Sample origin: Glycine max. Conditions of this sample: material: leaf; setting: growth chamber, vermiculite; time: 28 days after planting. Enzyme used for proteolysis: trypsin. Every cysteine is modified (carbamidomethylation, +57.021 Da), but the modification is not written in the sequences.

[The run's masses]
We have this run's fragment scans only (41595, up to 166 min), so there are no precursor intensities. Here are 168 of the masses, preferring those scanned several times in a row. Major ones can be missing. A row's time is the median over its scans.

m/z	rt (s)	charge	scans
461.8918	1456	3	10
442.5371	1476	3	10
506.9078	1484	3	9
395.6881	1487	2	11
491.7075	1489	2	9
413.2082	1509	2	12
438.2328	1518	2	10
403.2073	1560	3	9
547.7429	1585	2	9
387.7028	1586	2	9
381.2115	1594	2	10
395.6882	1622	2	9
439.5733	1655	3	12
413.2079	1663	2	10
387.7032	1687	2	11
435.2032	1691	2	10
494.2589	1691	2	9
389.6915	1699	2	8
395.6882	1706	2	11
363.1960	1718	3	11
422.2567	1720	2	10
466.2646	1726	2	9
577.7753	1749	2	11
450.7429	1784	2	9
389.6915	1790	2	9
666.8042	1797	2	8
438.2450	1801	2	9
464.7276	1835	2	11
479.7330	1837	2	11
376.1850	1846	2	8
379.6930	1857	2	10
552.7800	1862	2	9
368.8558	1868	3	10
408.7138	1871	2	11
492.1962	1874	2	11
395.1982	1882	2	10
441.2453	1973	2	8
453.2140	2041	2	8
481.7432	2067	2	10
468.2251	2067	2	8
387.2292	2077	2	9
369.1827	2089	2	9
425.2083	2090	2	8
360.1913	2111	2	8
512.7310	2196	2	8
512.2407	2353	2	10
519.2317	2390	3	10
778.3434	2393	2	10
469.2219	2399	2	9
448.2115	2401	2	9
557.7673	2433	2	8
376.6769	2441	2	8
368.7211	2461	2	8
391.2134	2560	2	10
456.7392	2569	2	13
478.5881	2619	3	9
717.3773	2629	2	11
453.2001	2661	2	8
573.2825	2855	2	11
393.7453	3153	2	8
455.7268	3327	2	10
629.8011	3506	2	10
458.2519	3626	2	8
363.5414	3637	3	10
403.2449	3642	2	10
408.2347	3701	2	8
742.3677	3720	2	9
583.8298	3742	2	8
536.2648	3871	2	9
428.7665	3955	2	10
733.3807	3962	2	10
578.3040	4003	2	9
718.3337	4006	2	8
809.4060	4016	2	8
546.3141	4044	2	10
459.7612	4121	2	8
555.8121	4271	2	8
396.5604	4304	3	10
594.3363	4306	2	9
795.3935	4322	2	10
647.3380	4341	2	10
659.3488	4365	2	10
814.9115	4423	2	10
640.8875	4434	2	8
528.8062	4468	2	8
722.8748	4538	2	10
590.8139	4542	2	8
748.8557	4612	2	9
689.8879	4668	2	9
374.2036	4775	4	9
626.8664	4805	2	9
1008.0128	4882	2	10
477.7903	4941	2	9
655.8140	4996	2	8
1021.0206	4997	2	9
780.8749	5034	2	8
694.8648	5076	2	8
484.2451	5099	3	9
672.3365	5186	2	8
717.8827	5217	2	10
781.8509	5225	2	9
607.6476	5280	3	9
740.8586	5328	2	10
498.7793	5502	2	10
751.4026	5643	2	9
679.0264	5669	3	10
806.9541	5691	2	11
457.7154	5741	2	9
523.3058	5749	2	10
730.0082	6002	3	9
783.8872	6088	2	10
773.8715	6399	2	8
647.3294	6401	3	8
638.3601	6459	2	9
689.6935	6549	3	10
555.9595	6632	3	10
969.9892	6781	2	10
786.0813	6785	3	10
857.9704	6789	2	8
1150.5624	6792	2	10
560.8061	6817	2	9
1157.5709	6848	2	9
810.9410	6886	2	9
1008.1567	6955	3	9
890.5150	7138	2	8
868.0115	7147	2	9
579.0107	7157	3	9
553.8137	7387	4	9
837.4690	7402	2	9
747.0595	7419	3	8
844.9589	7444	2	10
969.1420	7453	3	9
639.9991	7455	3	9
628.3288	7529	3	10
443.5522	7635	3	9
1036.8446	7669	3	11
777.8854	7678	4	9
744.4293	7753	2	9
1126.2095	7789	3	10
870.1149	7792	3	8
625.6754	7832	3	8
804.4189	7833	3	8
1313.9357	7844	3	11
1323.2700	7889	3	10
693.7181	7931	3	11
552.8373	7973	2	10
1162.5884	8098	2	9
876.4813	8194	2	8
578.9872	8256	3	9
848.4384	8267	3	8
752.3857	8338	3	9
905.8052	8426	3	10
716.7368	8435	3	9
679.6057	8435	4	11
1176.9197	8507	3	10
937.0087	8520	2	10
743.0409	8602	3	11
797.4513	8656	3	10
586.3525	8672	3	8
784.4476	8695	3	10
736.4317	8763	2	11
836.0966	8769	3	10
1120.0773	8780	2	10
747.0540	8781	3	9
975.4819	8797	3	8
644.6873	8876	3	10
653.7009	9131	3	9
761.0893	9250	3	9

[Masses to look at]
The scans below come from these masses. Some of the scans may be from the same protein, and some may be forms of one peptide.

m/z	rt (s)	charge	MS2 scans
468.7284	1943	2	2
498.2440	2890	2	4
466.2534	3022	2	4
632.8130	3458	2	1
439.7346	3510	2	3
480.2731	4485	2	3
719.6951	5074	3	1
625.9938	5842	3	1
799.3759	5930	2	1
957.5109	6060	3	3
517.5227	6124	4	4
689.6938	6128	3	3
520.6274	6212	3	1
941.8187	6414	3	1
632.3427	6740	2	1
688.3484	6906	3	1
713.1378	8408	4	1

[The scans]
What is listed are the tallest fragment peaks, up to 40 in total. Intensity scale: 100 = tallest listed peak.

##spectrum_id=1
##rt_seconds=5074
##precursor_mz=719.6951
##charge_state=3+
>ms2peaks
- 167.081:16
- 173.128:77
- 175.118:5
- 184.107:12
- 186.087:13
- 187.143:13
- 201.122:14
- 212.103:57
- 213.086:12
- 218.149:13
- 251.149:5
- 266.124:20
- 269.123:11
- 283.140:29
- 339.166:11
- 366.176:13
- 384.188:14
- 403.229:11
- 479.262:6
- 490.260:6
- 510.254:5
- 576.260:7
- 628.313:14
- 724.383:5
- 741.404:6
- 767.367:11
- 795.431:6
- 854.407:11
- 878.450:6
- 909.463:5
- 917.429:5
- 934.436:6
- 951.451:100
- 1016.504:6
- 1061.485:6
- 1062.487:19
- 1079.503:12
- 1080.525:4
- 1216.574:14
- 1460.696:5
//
Fragment ions: 173.13 [a2], 184.11 [internal PN-28], 186.09 [internal NA], 201.12 [b2], 212.10 [internal PN], 218.15 [y2], 251.15 [internal IH], 266.12 [internal HQ], 283.14 [internal PNA], 384.19 [y8^2], 403.23 [y4], 490.26 [y5], 628.31 [internal PNATIM], 724.38 [b14^2], 767.37 [y8], 854.41 [y9], 934.44 [y10-17], 951.45 [y10], 1061.49 [y11-18], 1062.49 [y11-17], 1079.50 [y11], 1216.57 [y12], 1460.70 [y14]
Peptide call: SLPNATIMIHQPSGGYSGQAK (prob. 99%)
Source protein: ATP-dependent Clp protease proteolytic subunit (LOC100782585, I1LIS1)

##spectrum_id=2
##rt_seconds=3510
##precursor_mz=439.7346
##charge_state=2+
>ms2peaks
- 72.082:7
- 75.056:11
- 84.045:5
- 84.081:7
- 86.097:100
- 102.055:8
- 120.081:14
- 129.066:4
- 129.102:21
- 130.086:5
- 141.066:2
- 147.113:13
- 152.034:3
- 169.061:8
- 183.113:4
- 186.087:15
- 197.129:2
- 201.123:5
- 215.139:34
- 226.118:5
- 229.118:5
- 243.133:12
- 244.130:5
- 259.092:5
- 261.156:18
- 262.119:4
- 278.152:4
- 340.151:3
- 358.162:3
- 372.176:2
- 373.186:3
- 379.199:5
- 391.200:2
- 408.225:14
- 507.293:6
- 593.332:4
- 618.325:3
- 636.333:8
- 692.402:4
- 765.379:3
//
Fragment ions: 72.08 [immonium V], 84.05 [immonium E-18], 84.08 [immonium K-17], 86.10 [immonium L/I], 102.06 [immonium E], 120.08 [immonium F], 129.10 [y1-18], 130.09 [y1-17], 147.11 [y1], 201.12 [internal EV-28], 215.14 [a2], 229.12 [internal EV], 243.13 [b2], 244.13 [y2-17], 259.09 [internal EE], 261.16 [y2], 262.12 [internal FN], 340.15 [internal EEV-18], 358.16 [internal EEV], 372.18 [b3], 391.20 [y3-17], 408.23 [y3], 507.29 [y4], 636.33 [y5], 765.38 [y6]
Peptide call: LEEVFNK (prob. 99%)
Source protein: glutathione transferase (GSTU3, Q9FQF3)

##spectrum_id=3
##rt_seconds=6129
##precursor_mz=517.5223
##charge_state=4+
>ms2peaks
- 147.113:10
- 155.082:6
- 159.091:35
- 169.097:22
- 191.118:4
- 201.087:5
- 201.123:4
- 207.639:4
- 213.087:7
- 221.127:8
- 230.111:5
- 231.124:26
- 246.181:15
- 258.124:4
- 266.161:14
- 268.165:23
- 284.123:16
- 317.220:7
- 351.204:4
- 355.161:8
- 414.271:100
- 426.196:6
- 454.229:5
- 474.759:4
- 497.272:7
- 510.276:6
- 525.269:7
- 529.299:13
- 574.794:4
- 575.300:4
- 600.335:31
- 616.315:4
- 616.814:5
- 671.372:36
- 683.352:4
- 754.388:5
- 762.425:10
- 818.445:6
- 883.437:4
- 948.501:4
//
Fragment ions: 147.11 [y1], 155.08 [internal PG], 159.09 [immonium W], 169.10 [internal PA], 201.09 [internal AE], 207.64 [y4^2], 213.09 [internal DP], 246.18 [y2], 258.12 [internal WA], 266.16 [b2], 268.17 [internal PGL], 284.12 [internal ADP], 317.22 [y3], 355.16 [internal AADP], 414.27 [y4], 474.76 [b8^2], 497.27 [internal PGLTQ], 510.28 [b9^2], 529.30 [y5], 574.79 [b10^2], 575.30 [b10^2 M+1], 600.34 [y6], 616.32 [b11-18^2], 616.81 [b11-18^2 M+1], 671.37 [y7], 683.35 [internal PGLTQW], 762.43 [b7], 818.45 [y8], 948.50 [b8]
Peptide call: KHPGLTQWAETFAADPAVK (prob. 99%)
Source protein: glutathione transferase (GSTU3, Q9FQF3)

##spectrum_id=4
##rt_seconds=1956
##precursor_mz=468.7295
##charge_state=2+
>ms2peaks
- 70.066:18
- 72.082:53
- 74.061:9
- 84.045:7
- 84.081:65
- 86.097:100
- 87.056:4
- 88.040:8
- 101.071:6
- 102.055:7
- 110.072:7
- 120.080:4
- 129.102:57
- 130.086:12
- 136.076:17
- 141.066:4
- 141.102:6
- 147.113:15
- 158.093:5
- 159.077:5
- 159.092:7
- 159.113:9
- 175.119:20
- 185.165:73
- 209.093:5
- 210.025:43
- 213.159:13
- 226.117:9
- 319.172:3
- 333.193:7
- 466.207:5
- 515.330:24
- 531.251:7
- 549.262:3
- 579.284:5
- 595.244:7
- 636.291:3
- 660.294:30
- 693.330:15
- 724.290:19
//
Fragment ions: 72.08 [immonium V], 84.05 [immonium E-18], 86.10 [immonium L/I], 102.06 [immonium E], 158.09 [y1-17], 175.12 [y1], 185.17 [a2], 213.16 [b2], 319.17 [y3], 466.21 [y4], 531.25 [y5-64], 595.24 [y5], 660.29 [y6-64], 724.29 [y6]
Peptide call: VIEEM(+15.99)SGR (prob. 90%)
Source protein: glutathione transferase (GSTU3, Q9FQF3)

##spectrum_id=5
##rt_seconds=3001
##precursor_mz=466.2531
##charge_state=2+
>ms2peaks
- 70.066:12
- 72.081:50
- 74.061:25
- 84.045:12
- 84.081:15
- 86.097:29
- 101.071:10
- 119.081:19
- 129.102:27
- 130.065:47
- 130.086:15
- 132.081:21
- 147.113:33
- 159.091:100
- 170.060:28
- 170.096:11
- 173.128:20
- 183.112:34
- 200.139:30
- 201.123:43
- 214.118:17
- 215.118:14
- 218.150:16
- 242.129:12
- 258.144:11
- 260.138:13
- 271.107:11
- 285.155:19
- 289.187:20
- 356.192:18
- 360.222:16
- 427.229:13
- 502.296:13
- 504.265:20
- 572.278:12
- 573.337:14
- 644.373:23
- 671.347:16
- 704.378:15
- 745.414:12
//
Fragment ions: 74.06 [immonium T], 84.08 [immonium K-17], 129.10 [y1-18], 130.09 [y1-17], 147.11 [y1], 159.09 [immonium W], 200.14 [y2-18], 201.12 [y2-17], 214.12 [internal AAA], 218.15 [y2], 260.14 [a2], 285.16 [internal AAAA], 289.19 [y3], 360.22 [y4], 502.30 [y6], 572.28 [b6], 573.34 [y7], 644.37 [y8], 745.41 [y9]
Peptide call: WTAAAAAAAK (prob. 99%)
Source protein: glutathione transferase (GSTU3, Q9FQF3)

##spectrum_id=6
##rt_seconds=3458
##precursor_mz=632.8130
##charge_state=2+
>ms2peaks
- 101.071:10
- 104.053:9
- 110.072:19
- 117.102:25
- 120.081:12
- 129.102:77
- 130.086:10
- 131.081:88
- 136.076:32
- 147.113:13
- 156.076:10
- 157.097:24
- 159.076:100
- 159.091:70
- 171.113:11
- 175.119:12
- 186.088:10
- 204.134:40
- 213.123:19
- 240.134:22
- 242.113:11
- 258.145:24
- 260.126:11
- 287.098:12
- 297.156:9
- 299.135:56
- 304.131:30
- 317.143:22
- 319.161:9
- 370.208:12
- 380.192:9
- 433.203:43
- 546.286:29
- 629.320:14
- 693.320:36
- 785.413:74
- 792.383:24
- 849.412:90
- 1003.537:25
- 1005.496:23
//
Fragment ions: 104.05 [immonium M], 129.10 [y1-18], 130.09 [y1-17], 131.08 [a2], 147.11 [y1], 157.10 [internal GV], 159.08 [b2], 204.13 [y2], 240.13 [internal TGV-18], 242.11 [b3-18], 258.15 [internal TGV], 260.13 [b3], 287.10 [internal NDG], 299.14 [b4-18], 304.13 [internal GVM(+15.99)], 317.14 [b4], 319.16 [y3], 433.20 [y4], 546.29 [y5], 629.32 [y6-64], 693.32 [y6], 785.41 [y8-64], 792.38 [y7], 849.41 [y8], 1005.50 [y10]
Peptide call: SATGVGVM(+15.99)LNDGK (prob. 99%)
Source protein: S-(hydroxymethyl)glutathione dehydrogenase (LOC100499743, I1JP95)

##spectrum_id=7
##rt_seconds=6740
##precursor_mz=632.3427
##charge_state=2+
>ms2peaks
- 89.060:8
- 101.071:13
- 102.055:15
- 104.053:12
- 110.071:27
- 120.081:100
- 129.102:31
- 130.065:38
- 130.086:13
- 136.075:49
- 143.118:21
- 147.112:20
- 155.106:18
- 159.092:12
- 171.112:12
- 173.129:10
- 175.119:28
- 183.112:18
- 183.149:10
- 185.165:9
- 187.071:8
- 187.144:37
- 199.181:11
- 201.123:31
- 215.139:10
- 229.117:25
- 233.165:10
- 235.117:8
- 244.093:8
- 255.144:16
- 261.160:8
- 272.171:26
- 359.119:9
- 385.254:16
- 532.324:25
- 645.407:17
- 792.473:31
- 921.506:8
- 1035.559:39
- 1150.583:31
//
Fragment ions: 102.06 [immonium E], 120.08 [immonium F], 175.12 [y1], 187.07 [internal GE], 201.12 [a2], 229.12 [b2], 233.17 [internal FL-28], 244.09 [internal GGE], 255.14 [y2-17], 261.16 [internal FL], 272.17 [y2], 359.12 [internal DGGE], 385.25 [y3], 532.32 [y4], 645.41 [y5], 792.47 [y6], 1035.56 [y9], 1150.58 [y10]
Peptide call: IDGGEFLFLPR (prob. 99%)
Source protein: UBA domain-containing protein (LOC100794687, I1KS98)

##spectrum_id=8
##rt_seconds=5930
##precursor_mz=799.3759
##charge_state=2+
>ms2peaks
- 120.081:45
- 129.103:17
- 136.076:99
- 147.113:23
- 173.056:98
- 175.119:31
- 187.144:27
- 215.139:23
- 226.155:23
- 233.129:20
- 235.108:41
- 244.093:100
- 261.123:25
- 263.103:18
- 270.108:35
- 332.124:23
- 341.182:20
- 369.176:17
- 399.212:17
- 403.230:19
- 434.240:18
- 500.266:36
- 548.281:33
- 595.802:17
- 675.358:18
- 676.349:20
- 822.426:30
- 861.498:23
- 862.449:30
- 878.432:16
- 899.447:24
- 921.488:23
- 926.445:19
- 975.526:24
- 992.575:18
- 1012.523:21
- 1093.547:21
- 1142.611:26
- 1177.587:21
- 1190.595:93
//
Fragment ions: 120.08 [immonium F], 175.12 [y1], 235.11 [a2], 263.10 [b2], 332.12 [b3-18], 548.28 [y4], 676.35 [y5], 862.45 [y7], 975.53 [y8], 1177.59 [y10]
Peptide call: DFSASDLSVQPEFR (prob. 99%)
Source protein: Glycosyl hydrolase family 13 catalytic domain-containing protein (LOC100780405, I1LCL8)

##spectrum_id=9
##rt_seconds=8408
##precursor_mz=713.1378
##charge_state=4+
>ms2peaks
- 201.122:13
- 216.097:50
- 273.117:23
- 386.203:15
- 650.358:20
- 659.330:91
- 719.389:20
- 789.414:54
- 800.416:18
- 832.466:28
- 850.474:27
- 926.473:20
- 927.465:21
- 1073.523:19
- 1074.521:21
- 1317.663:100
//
Fragment ions: 201.12 [internal SI], 216.10 [internal SQ], 273.12 [internal SQG], 386.20 [y7-18^2], 650.36 [b6], 659.33 [y11^2], 719.39 [b7-18], 789.41 [y7], 832.47 [b8-18], 850.47 [b8], 926.47 [y8], 1073.52 [y9], 1074.52 [y9 M+1], 1317.66 [y11]
Peptide call: INHLATSIIALSQGIPFFHSGDEILR (prob. 60%)
Source protein: Glycosyl hydrolase family 13 catalytic domain-containing protein (LOC100780405, I1LCL8), if the peptide is right

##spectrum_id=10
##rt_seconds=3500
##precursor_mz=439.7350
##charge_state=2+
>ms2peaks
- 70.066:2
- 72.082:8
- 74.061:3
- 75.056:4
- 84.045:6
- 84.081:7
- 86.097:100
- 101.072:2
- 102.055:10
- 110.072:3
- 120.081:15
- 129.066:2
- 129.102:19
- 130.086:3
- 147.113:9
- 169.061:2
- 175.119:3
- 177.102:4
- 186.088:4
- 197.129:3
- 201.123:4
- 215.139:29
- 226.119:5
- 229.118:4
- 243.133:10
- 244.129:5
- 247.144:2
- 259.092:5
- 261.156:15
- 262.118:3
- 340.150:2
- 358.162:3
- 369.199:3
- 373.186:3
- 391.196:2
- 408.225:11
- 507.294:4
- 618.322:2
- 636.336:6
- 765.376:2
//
The same precursor as scan 2 and at about the same time. The peaks in common include that scan's b2, y1, y2, y3, y4, y5 and y6.
Fragment ions: 72.08 [immonium V], 84.05 [immonium E-18], 84.08 [immonium K-17], 86.10 [immonium L/I], 102.06 [immonium E], 120.08 [immonium F], 129.10 [y1-18], 130.09 [y1-17], 147.11 [y1], 201.12 [internal EV-28], 215.14 [a2], 229.12 [internal EV], 243.13 [b2], 244.13 [y2-17], 247.14 [internal VF], 259.09 [internal EE], 261.16 [y2], 262.12 [internal FN], 340.15 [internal EEV-18], 358.16 [internal EEV], 391.20 [y3-17], 408.23 [y3], 507.29 [y4], 636.34 [y5], 765.38 [y6]
Peptide call: LEEVFNK (prob. 99%)
Source protein: glutathione transferase (GSTU3, Q9FQF3)

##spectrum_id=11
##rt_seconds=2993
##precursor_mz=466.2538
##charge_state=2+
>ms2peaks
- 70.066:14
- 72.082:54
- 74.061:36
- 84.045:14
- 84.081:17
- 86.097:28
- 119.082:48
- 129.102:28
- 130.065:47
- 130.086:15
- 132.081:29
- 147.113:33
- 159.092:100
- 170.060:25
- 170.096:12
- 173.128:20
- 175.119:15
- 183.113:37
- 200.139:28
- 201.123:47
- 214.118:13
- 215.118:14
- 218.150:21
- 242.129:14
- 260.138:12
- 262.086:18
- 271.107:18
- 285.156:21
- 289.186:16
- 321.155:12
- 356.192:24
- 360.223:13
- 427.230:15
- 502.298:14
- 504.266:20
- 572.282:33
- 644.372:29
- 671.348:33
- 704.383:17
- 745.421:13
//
Same precursor as scan 5 and at about the same time. The peaks in common include that scan's b6, y1, y2, y3, y4, y6, y8 and y9.
Fragment ions: 74.06 [immonium T], 84.08 [immonium K-17], 129.10 [y1-18], 130.09 [y1-17], 147.11 [y1], 159.09 [immonium W], 200.14 [y2-18], 201.12 [y2-17], 214.12 [internal AAA], 218.15 [y2], 260.14 [a2], 285.16 [internal AAAA], 289.19 [y3], 360.22 [y4], 502.30 [y6], 572.28 [b6], 644.37 [y8], 745.42 [y9]
Peptide call: WTAAAAAAAK (prob. 99%)
Source protein: glutathione transferase (GSTU3, Q9FQF3)

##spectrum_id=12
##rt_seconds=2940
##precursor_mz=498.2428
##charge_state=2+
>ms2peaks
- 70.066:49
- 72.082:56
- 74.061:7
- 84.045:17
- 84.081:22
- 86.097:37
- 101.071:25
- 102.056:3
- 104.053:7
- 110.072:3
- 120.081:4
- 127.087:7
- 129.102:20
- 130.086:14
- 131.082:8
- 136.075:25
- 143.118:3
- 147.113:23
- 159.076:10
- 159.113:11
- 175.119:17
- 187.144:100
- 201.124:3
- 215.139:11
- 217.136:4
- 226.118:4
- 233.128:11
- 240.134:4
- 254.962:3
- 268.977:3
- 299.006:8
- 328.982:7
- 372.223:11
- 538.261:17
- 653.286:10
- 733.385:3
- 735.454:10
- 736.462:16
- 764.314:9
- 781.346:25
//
Fragment ions: 74.06 [a1], 84.05 [immonium E-18], 86.10 [immonium L/I], 101.07 [immonium Q], 102.06 [immonium E], 136.08 [immonium Y], 175.12 [y1], 187.14 [a2], 215.14 [b2], 538.26 [y4], 653.29 [y5], 764.31 [y6-17], 781.35 [y6]
Peptide call: TIQDYAER (prob. 99%)
Source protein: Alpha-1,4 glucan phosphorylase (LOC100779066, K7M1G7)

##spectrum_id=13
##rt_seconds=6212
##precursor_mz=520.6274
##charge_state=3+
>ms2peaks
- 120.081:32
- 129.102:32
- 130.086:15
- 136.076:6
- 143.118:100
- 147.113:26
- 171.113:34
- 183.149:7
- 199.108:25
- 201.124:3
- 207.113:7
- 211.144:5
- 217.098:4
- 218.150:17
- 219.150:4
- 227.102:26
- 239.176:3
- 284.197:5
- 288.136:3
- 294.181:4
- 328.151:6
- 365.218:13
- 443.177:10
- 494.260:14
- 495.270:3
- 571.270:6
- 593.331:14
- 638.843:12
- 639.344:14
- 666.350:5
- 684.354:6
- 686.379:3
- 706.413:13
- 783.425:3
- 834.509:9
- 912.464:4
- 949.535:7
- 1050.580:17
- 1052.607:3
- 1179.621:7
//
Fragment ions: 120.08 [immonium F], 129.10 [y1-18], 130.09 [y1-17], 143.12 [a2], 147.11 [y1], 171.11 [b2], 183.15 [internal LP-28], 199.11 [internal PE-28], 201.12 [y2-17], 211.14 [internal LP], 218.15 [y2], 227.10 [internal PE], 284.20 [b3], 328.15 [internal PET], 365.22 [y3], 443.18 [internal PETD], 494.26 [y4], 571.27 [internal PETDK], 593.33 [y5], 638.84 [y11^2], 639.34 [y11^2 M+1], 684.35 [internal PETDKL], 686.38 [y12-18^2], 706.41 [y6], 834.51 [y7], 949.54 [y8], 1050.58 [y9], 1179.62 [y10]
Peptide call: GILPETDKLVEFAK (prob. 99%)
Source protein: glutathione transferase (GSTU3, Q9FQF3)

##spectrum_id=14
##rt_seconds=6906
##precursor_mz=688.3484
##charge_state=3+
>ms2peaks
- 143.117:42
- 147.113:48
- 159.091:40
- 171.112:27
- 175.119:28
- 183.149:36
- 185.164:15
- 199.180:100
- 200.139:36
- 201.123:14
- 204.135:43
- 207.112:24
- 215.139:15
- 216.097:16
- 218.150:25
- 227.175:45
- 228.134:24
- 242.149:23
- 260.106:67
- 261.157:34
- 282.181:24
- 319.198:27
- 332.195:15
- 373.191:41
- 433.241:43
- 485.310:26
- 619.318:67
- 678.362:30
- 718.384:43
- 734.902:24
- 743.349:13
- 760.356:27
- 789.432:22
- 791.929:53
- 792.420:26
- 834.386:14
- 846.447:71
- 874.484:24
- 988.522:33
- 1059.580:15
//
Fragment ions: 147.11 [y1], 159.09 [immonium W], 200.14 [y2-18], 201.12 [y2-17], 218.15 [y2], 228.13 [internal GLG], 242.15 [internal LGA], 260.11 [b2], 319.20 [y3], 373.19 [b3], 433.24 [y4], 619.32 [y5], 718.38 [y6], 760.36 [b7], 789.43 [y7], 846.45 [y8]
Peptide call: VCLLGCGVSTGLGAVWNTAK (prob. 90%)
Source protein: S-(hydroxymethyl)glutathione dehydrogenase (LOC100499743, I1JP95)

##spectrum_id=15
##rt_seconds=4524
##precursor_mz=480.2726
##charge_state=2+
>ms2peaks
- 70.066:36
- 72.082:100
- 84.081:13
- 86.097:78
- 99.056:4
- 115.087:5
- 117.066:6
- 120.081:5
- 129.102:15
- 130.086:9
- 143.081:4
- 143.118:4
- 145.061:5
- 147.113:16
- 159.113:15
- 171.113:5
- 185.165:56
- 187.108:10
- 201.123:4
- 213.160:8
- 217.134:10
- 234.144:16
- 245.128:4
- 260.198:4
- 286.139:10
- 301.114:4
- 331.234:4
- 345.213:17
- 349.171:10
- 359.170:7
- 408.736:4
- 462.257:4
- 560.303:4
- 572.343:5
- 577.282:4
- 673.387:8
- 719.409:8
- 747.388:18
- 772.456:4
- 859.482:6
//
Fragment ions: 72.08 [immonium V], 84.08 [immonium K-17], 86.10 [immonium L/I], 129.10 [y1-18], 130.09 [y1-17], 143.12 [internal IG-28], 147.11 [y1], 171.11 [internal IG], 185.17 [a2], 213.16 [b2], 234.14 [y2], 286.14 [internal GID], 349.17 [y3], 462.26 [y4], 577.28 [y5], 747.39 [y7]
Peptide call: VIGIDIDSK (prob. 99%)
Source protein: S-(hydroxymethyl)glutathione dehydrogenase (LOC100499743, I1JP95)

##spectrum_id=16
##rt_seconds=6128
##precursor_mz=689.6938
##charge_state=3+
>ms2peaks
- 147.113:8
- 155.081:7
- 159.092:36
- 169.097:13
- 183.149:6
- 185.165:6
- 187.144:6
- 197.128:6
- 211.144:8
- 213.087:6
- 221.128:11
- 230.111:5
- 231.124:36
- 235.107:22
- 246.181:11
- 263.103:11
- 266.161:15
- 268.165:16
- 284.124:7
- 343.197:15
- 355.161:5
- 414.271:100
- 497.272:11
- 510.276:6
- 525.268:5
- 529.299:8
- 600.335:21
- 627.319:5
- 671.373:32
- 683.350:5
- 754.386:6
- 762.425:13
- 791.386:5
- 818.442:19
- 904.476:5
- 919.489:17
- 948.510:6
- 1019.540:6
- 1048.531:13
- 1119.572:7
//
The same neutral mass as scan 3, at another charge and at about the same time. Recurring here: that scan's b9^2, y1, y2, y4, y5, y6, y7 and y8.
Fragment ions: 147.11 [y1], 155.08 [internal PG], 159.09 [immonium W], 169.10 [internal PA], 213.09 [internal DP], 246.18 [y2], 266.16 [b2], 268.17 [internal PGL], 284.12 [internal ADP], 343.20 [internal LTQ], 355.16 [internal AADP], 414.27 [y4], 497.27 [internal PGLTQ], 510.28 [b9^2], 529.30 [y5], 600.34 [y6], 671.37 [y7], 683.35 [internal PGLTQW], 762.43 [b7], 818.44 [y8], 919.49 [y9], 948.51 [b8], 1019.54 [b9], 1048.53 [y10], 1119.57 [y11]
Peptide call: KHPGLTQWAETFAADPAVK (prob. 99%)
Source protein: glutathione transferase (GSTU3, Q9FQF3)

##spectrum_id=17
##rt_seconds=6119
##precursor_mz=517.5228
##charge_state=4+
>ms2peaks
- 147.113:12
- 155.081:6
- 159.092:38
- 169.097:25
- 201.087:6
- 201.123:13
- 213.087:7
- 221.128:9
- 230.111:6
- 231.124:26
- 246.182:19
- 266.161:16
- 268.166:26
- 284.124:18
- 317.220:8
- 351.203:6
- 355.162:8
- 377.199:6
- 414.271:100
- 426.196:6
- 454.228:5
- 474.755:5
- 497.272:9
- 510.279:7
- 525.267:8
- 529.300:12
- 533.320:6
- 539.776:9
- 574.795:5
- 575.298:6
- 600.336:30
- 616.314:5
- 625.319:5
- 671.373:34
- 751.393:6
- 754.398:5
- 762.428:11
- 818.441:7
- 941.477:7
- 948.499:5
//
The same precursor as scan 3 and at about the same time. Shared peaks include that scan's y1, y2, y3, y4, y5, y6, y7 and y8.
Fragment ions: 147.11 [y1], 155.08 [internal PG], 159.09 [immonium W], 169.10 [internal PA], 201.09 [internal AE], 213.09 [internal DP], 230.11 [internal TQ], 246.18 [y2], 266.16 [b2], 268.17 [internal PGL], 284.12 [internal ADP], 317.22 [y3], 355.16 [internal AADP], 414.27 [y4], 474.76 [b8^2], 497.27 [internal PGLTQ], 510.28 [b9^2], 529.30 [y5], 533.32 [b5], 574.80 [b10^2], 575.30 [b10^2 M+1], 600.34 [y6], 616.31 [b11-18^2], 625.32 [b11^2], 671.37 [y7], 762.43 [b7], 818.44 [y8], 948.50 [b8]
Peptide call: KHPGLTQWAETFAADPAVK (prob. 99%)
Source protein: glutathione transferase (GSTU3, Q9FQF3)

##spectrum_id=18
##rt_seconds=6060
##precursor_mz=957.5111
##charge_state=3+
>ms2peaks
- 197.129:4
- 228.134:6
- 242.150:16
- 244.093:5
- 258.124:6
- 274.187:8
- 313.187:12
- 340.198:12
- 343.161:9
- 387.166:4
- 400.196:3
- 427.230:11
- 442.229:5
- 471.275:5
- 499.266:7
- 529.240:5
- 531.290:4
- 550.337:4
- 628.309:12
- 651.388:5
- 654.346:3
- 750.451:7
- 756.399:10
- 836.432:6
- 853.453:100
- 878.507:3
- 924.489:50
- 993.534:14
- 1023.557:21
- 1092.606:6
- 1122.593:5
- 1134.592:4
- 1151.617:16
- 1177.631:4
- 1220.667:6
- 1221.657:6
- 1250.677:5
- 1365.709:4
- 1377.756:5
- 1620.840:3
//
Fragment ions: 228.13 [internal VQ], 242.15 [b3], 244.09 [internal QD], 258.12 [internal AW], 274.19 [y2], 313.19 [b4], 340.20 [internal PNK], 343.16 [internal VQD], 387.17 [internal AWE], 427.23 [y8^2], 442.23 [internal VQDV], 471.28 [a5], 499.27 [b5], 531.29 [y5], 550.34 [internal PNKPL], 628.31 [b6], 654.35 [internal PLTVQD], 756.40 [y7], 836.43 [y8-17], 853.45 [y8], 924.49 [y9], 1023.56 [y10], 1134.59 [y11-17], 1151.62 [y11], 1177.63 [b11], 1250.68 [y12], 1365.71 [y13], 1377.76 [b13], 1620.84 [b15]
Peptide call: AAVAWEPNKPLTVQDVQVAPPQAGEVR (prob. 99%)
Source protein: S-(hydroxymethyl)glutathione dehydrogenase (LOC100499743, I1JP95)

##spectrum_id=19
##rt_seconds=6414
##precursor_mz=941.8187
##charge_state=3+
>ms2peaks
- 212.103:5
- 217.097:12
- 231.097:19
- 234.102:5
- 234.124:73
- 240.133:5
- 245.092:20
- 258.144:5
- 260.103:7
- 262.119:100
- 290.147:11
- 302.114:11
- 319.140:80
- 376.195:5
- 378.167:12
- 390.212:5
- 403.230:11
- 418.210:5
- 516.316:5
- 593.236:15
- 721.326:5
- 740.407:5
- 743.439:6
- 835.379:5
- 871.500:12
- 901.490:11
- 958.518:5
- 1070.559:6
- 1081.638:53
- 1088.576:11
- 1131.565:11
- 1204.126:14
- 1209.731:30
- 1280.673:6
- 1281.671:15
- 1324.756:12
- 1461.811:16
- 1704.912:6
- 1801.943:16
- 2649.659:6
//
Fragment ions: 212.10 [internal NP], 231.10 [internal TE], 234.12 [a2], 240.13 [internal GVT-18], 245.09 [b2-17], 258.14 [internal GVT], 262.12 [b2], 290.15 [y2], 302.11 [b3-17], 319.14 [b3], 378.17 [internal TEF], 390.21 [a4], 403.23 [y3], 418.21 [b4], 516.32 [y4], 593.24 [internal PNEHD], 721.33 [internal PNEHDK], 743.44 [y6], 871.50 [y7], 901.49 [y15^2], 958.52 [y16^2], 1081.64 [y9], 1088.58 [y18^2], 1209.73 [y10], 1281.67 [y22^2], 1324.76 [y11], 1461.81 [y12], 1704.91 [y14], 1801.94 [y15]
Peptide call: NFGVTEFINPNEHDKPIQQVIIDR (prob. 99%)
Source protein: S-(hydroxymethyl)glutathione dehydrogenase (LOC100499743, I1JP95)

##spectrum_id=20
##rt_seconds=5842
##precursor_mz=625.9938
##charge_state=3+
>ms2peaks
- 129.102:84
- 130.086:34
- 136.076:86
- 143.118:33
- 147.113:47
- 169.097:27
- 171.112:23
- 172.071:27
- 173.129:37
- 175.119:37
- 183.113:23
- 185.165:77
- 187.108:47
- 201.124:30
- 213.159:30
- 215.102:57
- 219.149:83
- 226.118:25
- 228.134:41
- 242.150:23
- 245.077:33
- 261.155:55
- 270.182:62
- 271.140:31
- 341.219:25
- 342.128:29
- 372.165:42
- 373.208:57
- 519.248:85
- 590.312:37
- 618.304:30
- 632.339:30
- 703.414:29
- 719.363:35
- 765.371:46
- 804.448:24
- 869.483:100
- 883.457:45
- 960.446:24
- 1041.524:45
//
Fragment ions: 129.10 [y1-18], 130.09 [y1-17], 136.08 [immonium Y], 147.11 [y1], 187.11 [a2], 215.10 [b2], 261.16 [y2], 590.31 [y5], 804.45 [y7]
Peptide call: VDEYITHTLTLSEINK (prob. 90%)
Source protein: S-(hydroxymethyl)glutathione dehydrogenase (LOC100499743, I1JP95)

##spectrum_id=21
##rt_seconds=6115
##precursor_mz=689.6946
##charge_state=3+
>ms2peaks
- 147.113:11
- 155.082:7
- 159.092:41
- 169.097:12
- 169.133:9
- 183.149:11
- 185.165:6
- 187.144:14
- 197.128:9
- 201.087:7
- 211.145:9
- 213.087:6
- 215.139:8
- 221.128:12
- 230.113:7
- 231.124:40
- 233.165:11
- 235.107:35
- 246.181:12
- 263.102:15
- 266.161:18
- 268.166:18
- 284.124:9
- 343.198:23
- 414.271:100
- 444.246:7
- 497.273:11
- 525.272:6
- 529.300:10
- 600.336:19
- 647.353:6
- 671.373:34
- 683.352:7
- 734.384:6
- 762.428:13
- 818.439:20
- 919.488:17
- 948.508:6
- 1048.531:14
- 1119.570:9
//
Same neutral mass as scan 17, in a different charge state and at about the same time. The peaks in common include scan 17's b8, y1, y2, y4, y5, y6, y7 and y8.
Fragment ions: 147.11 [y1], 155.08 [internal PG], 159.09 [immonium W], 169.10 [internal PA], 187.14 [internal LT-28], 197.13 [internal LT-18], 201.09 [internal AE], 213.09 [internal DP], 215.14 [internal LT], 230.11 [internal TQ], 246.18 [y2], 266.16 [b2], 268.17 [internal PGL], 284.12 [internal ADP], 343.20 [internal LTQ], 414.27 [y4], 497.27 [internal PGLTQ], 529.30 [y5], 600.34 [y6], 671.37 [y7], 683.35 [internal PGLTQW], 762.43 [b7], 818.44 [y8], 919.49 [y9], 948.51 [b8], 1048.53 [y10], 1119.57 [y11]
Peptide call: KHPGLTQWAETFAADPAVK (prob. 99%)
Source protein: glutathione transferase (GSTU3, Q9FQF3)

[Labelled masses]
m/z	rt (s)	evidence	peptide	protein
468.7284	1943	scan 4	VIEEM(+15.99)SGR	GSTU3
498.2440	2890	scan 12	TIQDYAER	Alpha-1,4 glucan phosphorylase (K7M1G7)
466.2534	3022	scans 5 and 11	WTAAAAAAAK	GSTU3
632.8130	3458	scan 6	SATGVGVM(+15.99)LNDGK	S-(hydroxymethyl)glutathione dehydrogenase (I1JP95)
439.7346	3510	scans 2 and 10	LEEVFNK	GSTU3
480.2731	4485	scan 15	VIGIDIDSK	S-(hydroxymethyl)glutathione dehydrogenase (I1JP95)
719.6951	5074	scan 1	SLPNATIMIHQPSGGYSGQAK	ATP-dependent Clp protease proteolytic subunit (I1LIS1)
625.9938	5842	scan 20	VDEYITHTLTLSEINK	S-(hydroxymethyl)glutathione dehydrogenase (I1JP95)
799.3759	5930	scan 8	DFSASDLSVQPEFR	Glycosyl hydrolase family 13 catalytic domain-containing protein (I1LCL8)
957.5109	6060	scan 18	AAVAWEPNKPLTVQDVQVAPPQAGEVR	S-(hydroxymethyl)glutathione dehydrogenase (I1JP95)
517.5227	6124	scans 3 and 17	KHPGLTQWAETFAADPAVK	GSTU3
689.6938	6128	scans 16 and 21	KHPGLTQWAETFAADPAVK	GSTU3
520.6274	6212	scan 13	GILPETDKLVEFAK	GSTU3
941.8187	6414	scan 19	NFGVTEFINPNEHDKPIQQVIIDR	S-(hydroxymethyl)glutathione dehydrogenase (I1JP95)
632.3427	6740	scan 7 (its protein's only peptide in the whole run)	IDGGEFLFLPR	UBA domain-containing protein (I1KS98) (rests on one peptide)
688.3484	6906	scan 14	VCLLGCGVSTGLGAVWNTAK	S-(hydroxymethyl)glutathione dehydrogenase (I1JP95)
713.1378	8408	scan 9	INHLATSIIALSQGIPFFHSGDEILR (uncertain)	Glycosyl hydrolase family 13 catalytic domain-containing protein (I1LCL8), if the peptide is right

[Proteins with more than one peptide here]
- Scans 2, 3, 4, 5, 10, 11, 13, 16, 17 and 21: 5 peptides of glutathione transferase (GSTU3, Q9FQF3). These scans cover residues 138-144, 173-180, 187-219 and 225-234 of its 234 residues.
- Scans 6, 14, 15, 18, 19 and 20: 6 peptides of S-(hydroxymethyl)glutathione dehydrogenase (LOC100499743, I1JP95). These scans cover residues 12-38, 118-130, 172-191, 222-230, 237-260 and 345-360 of its 379 residues.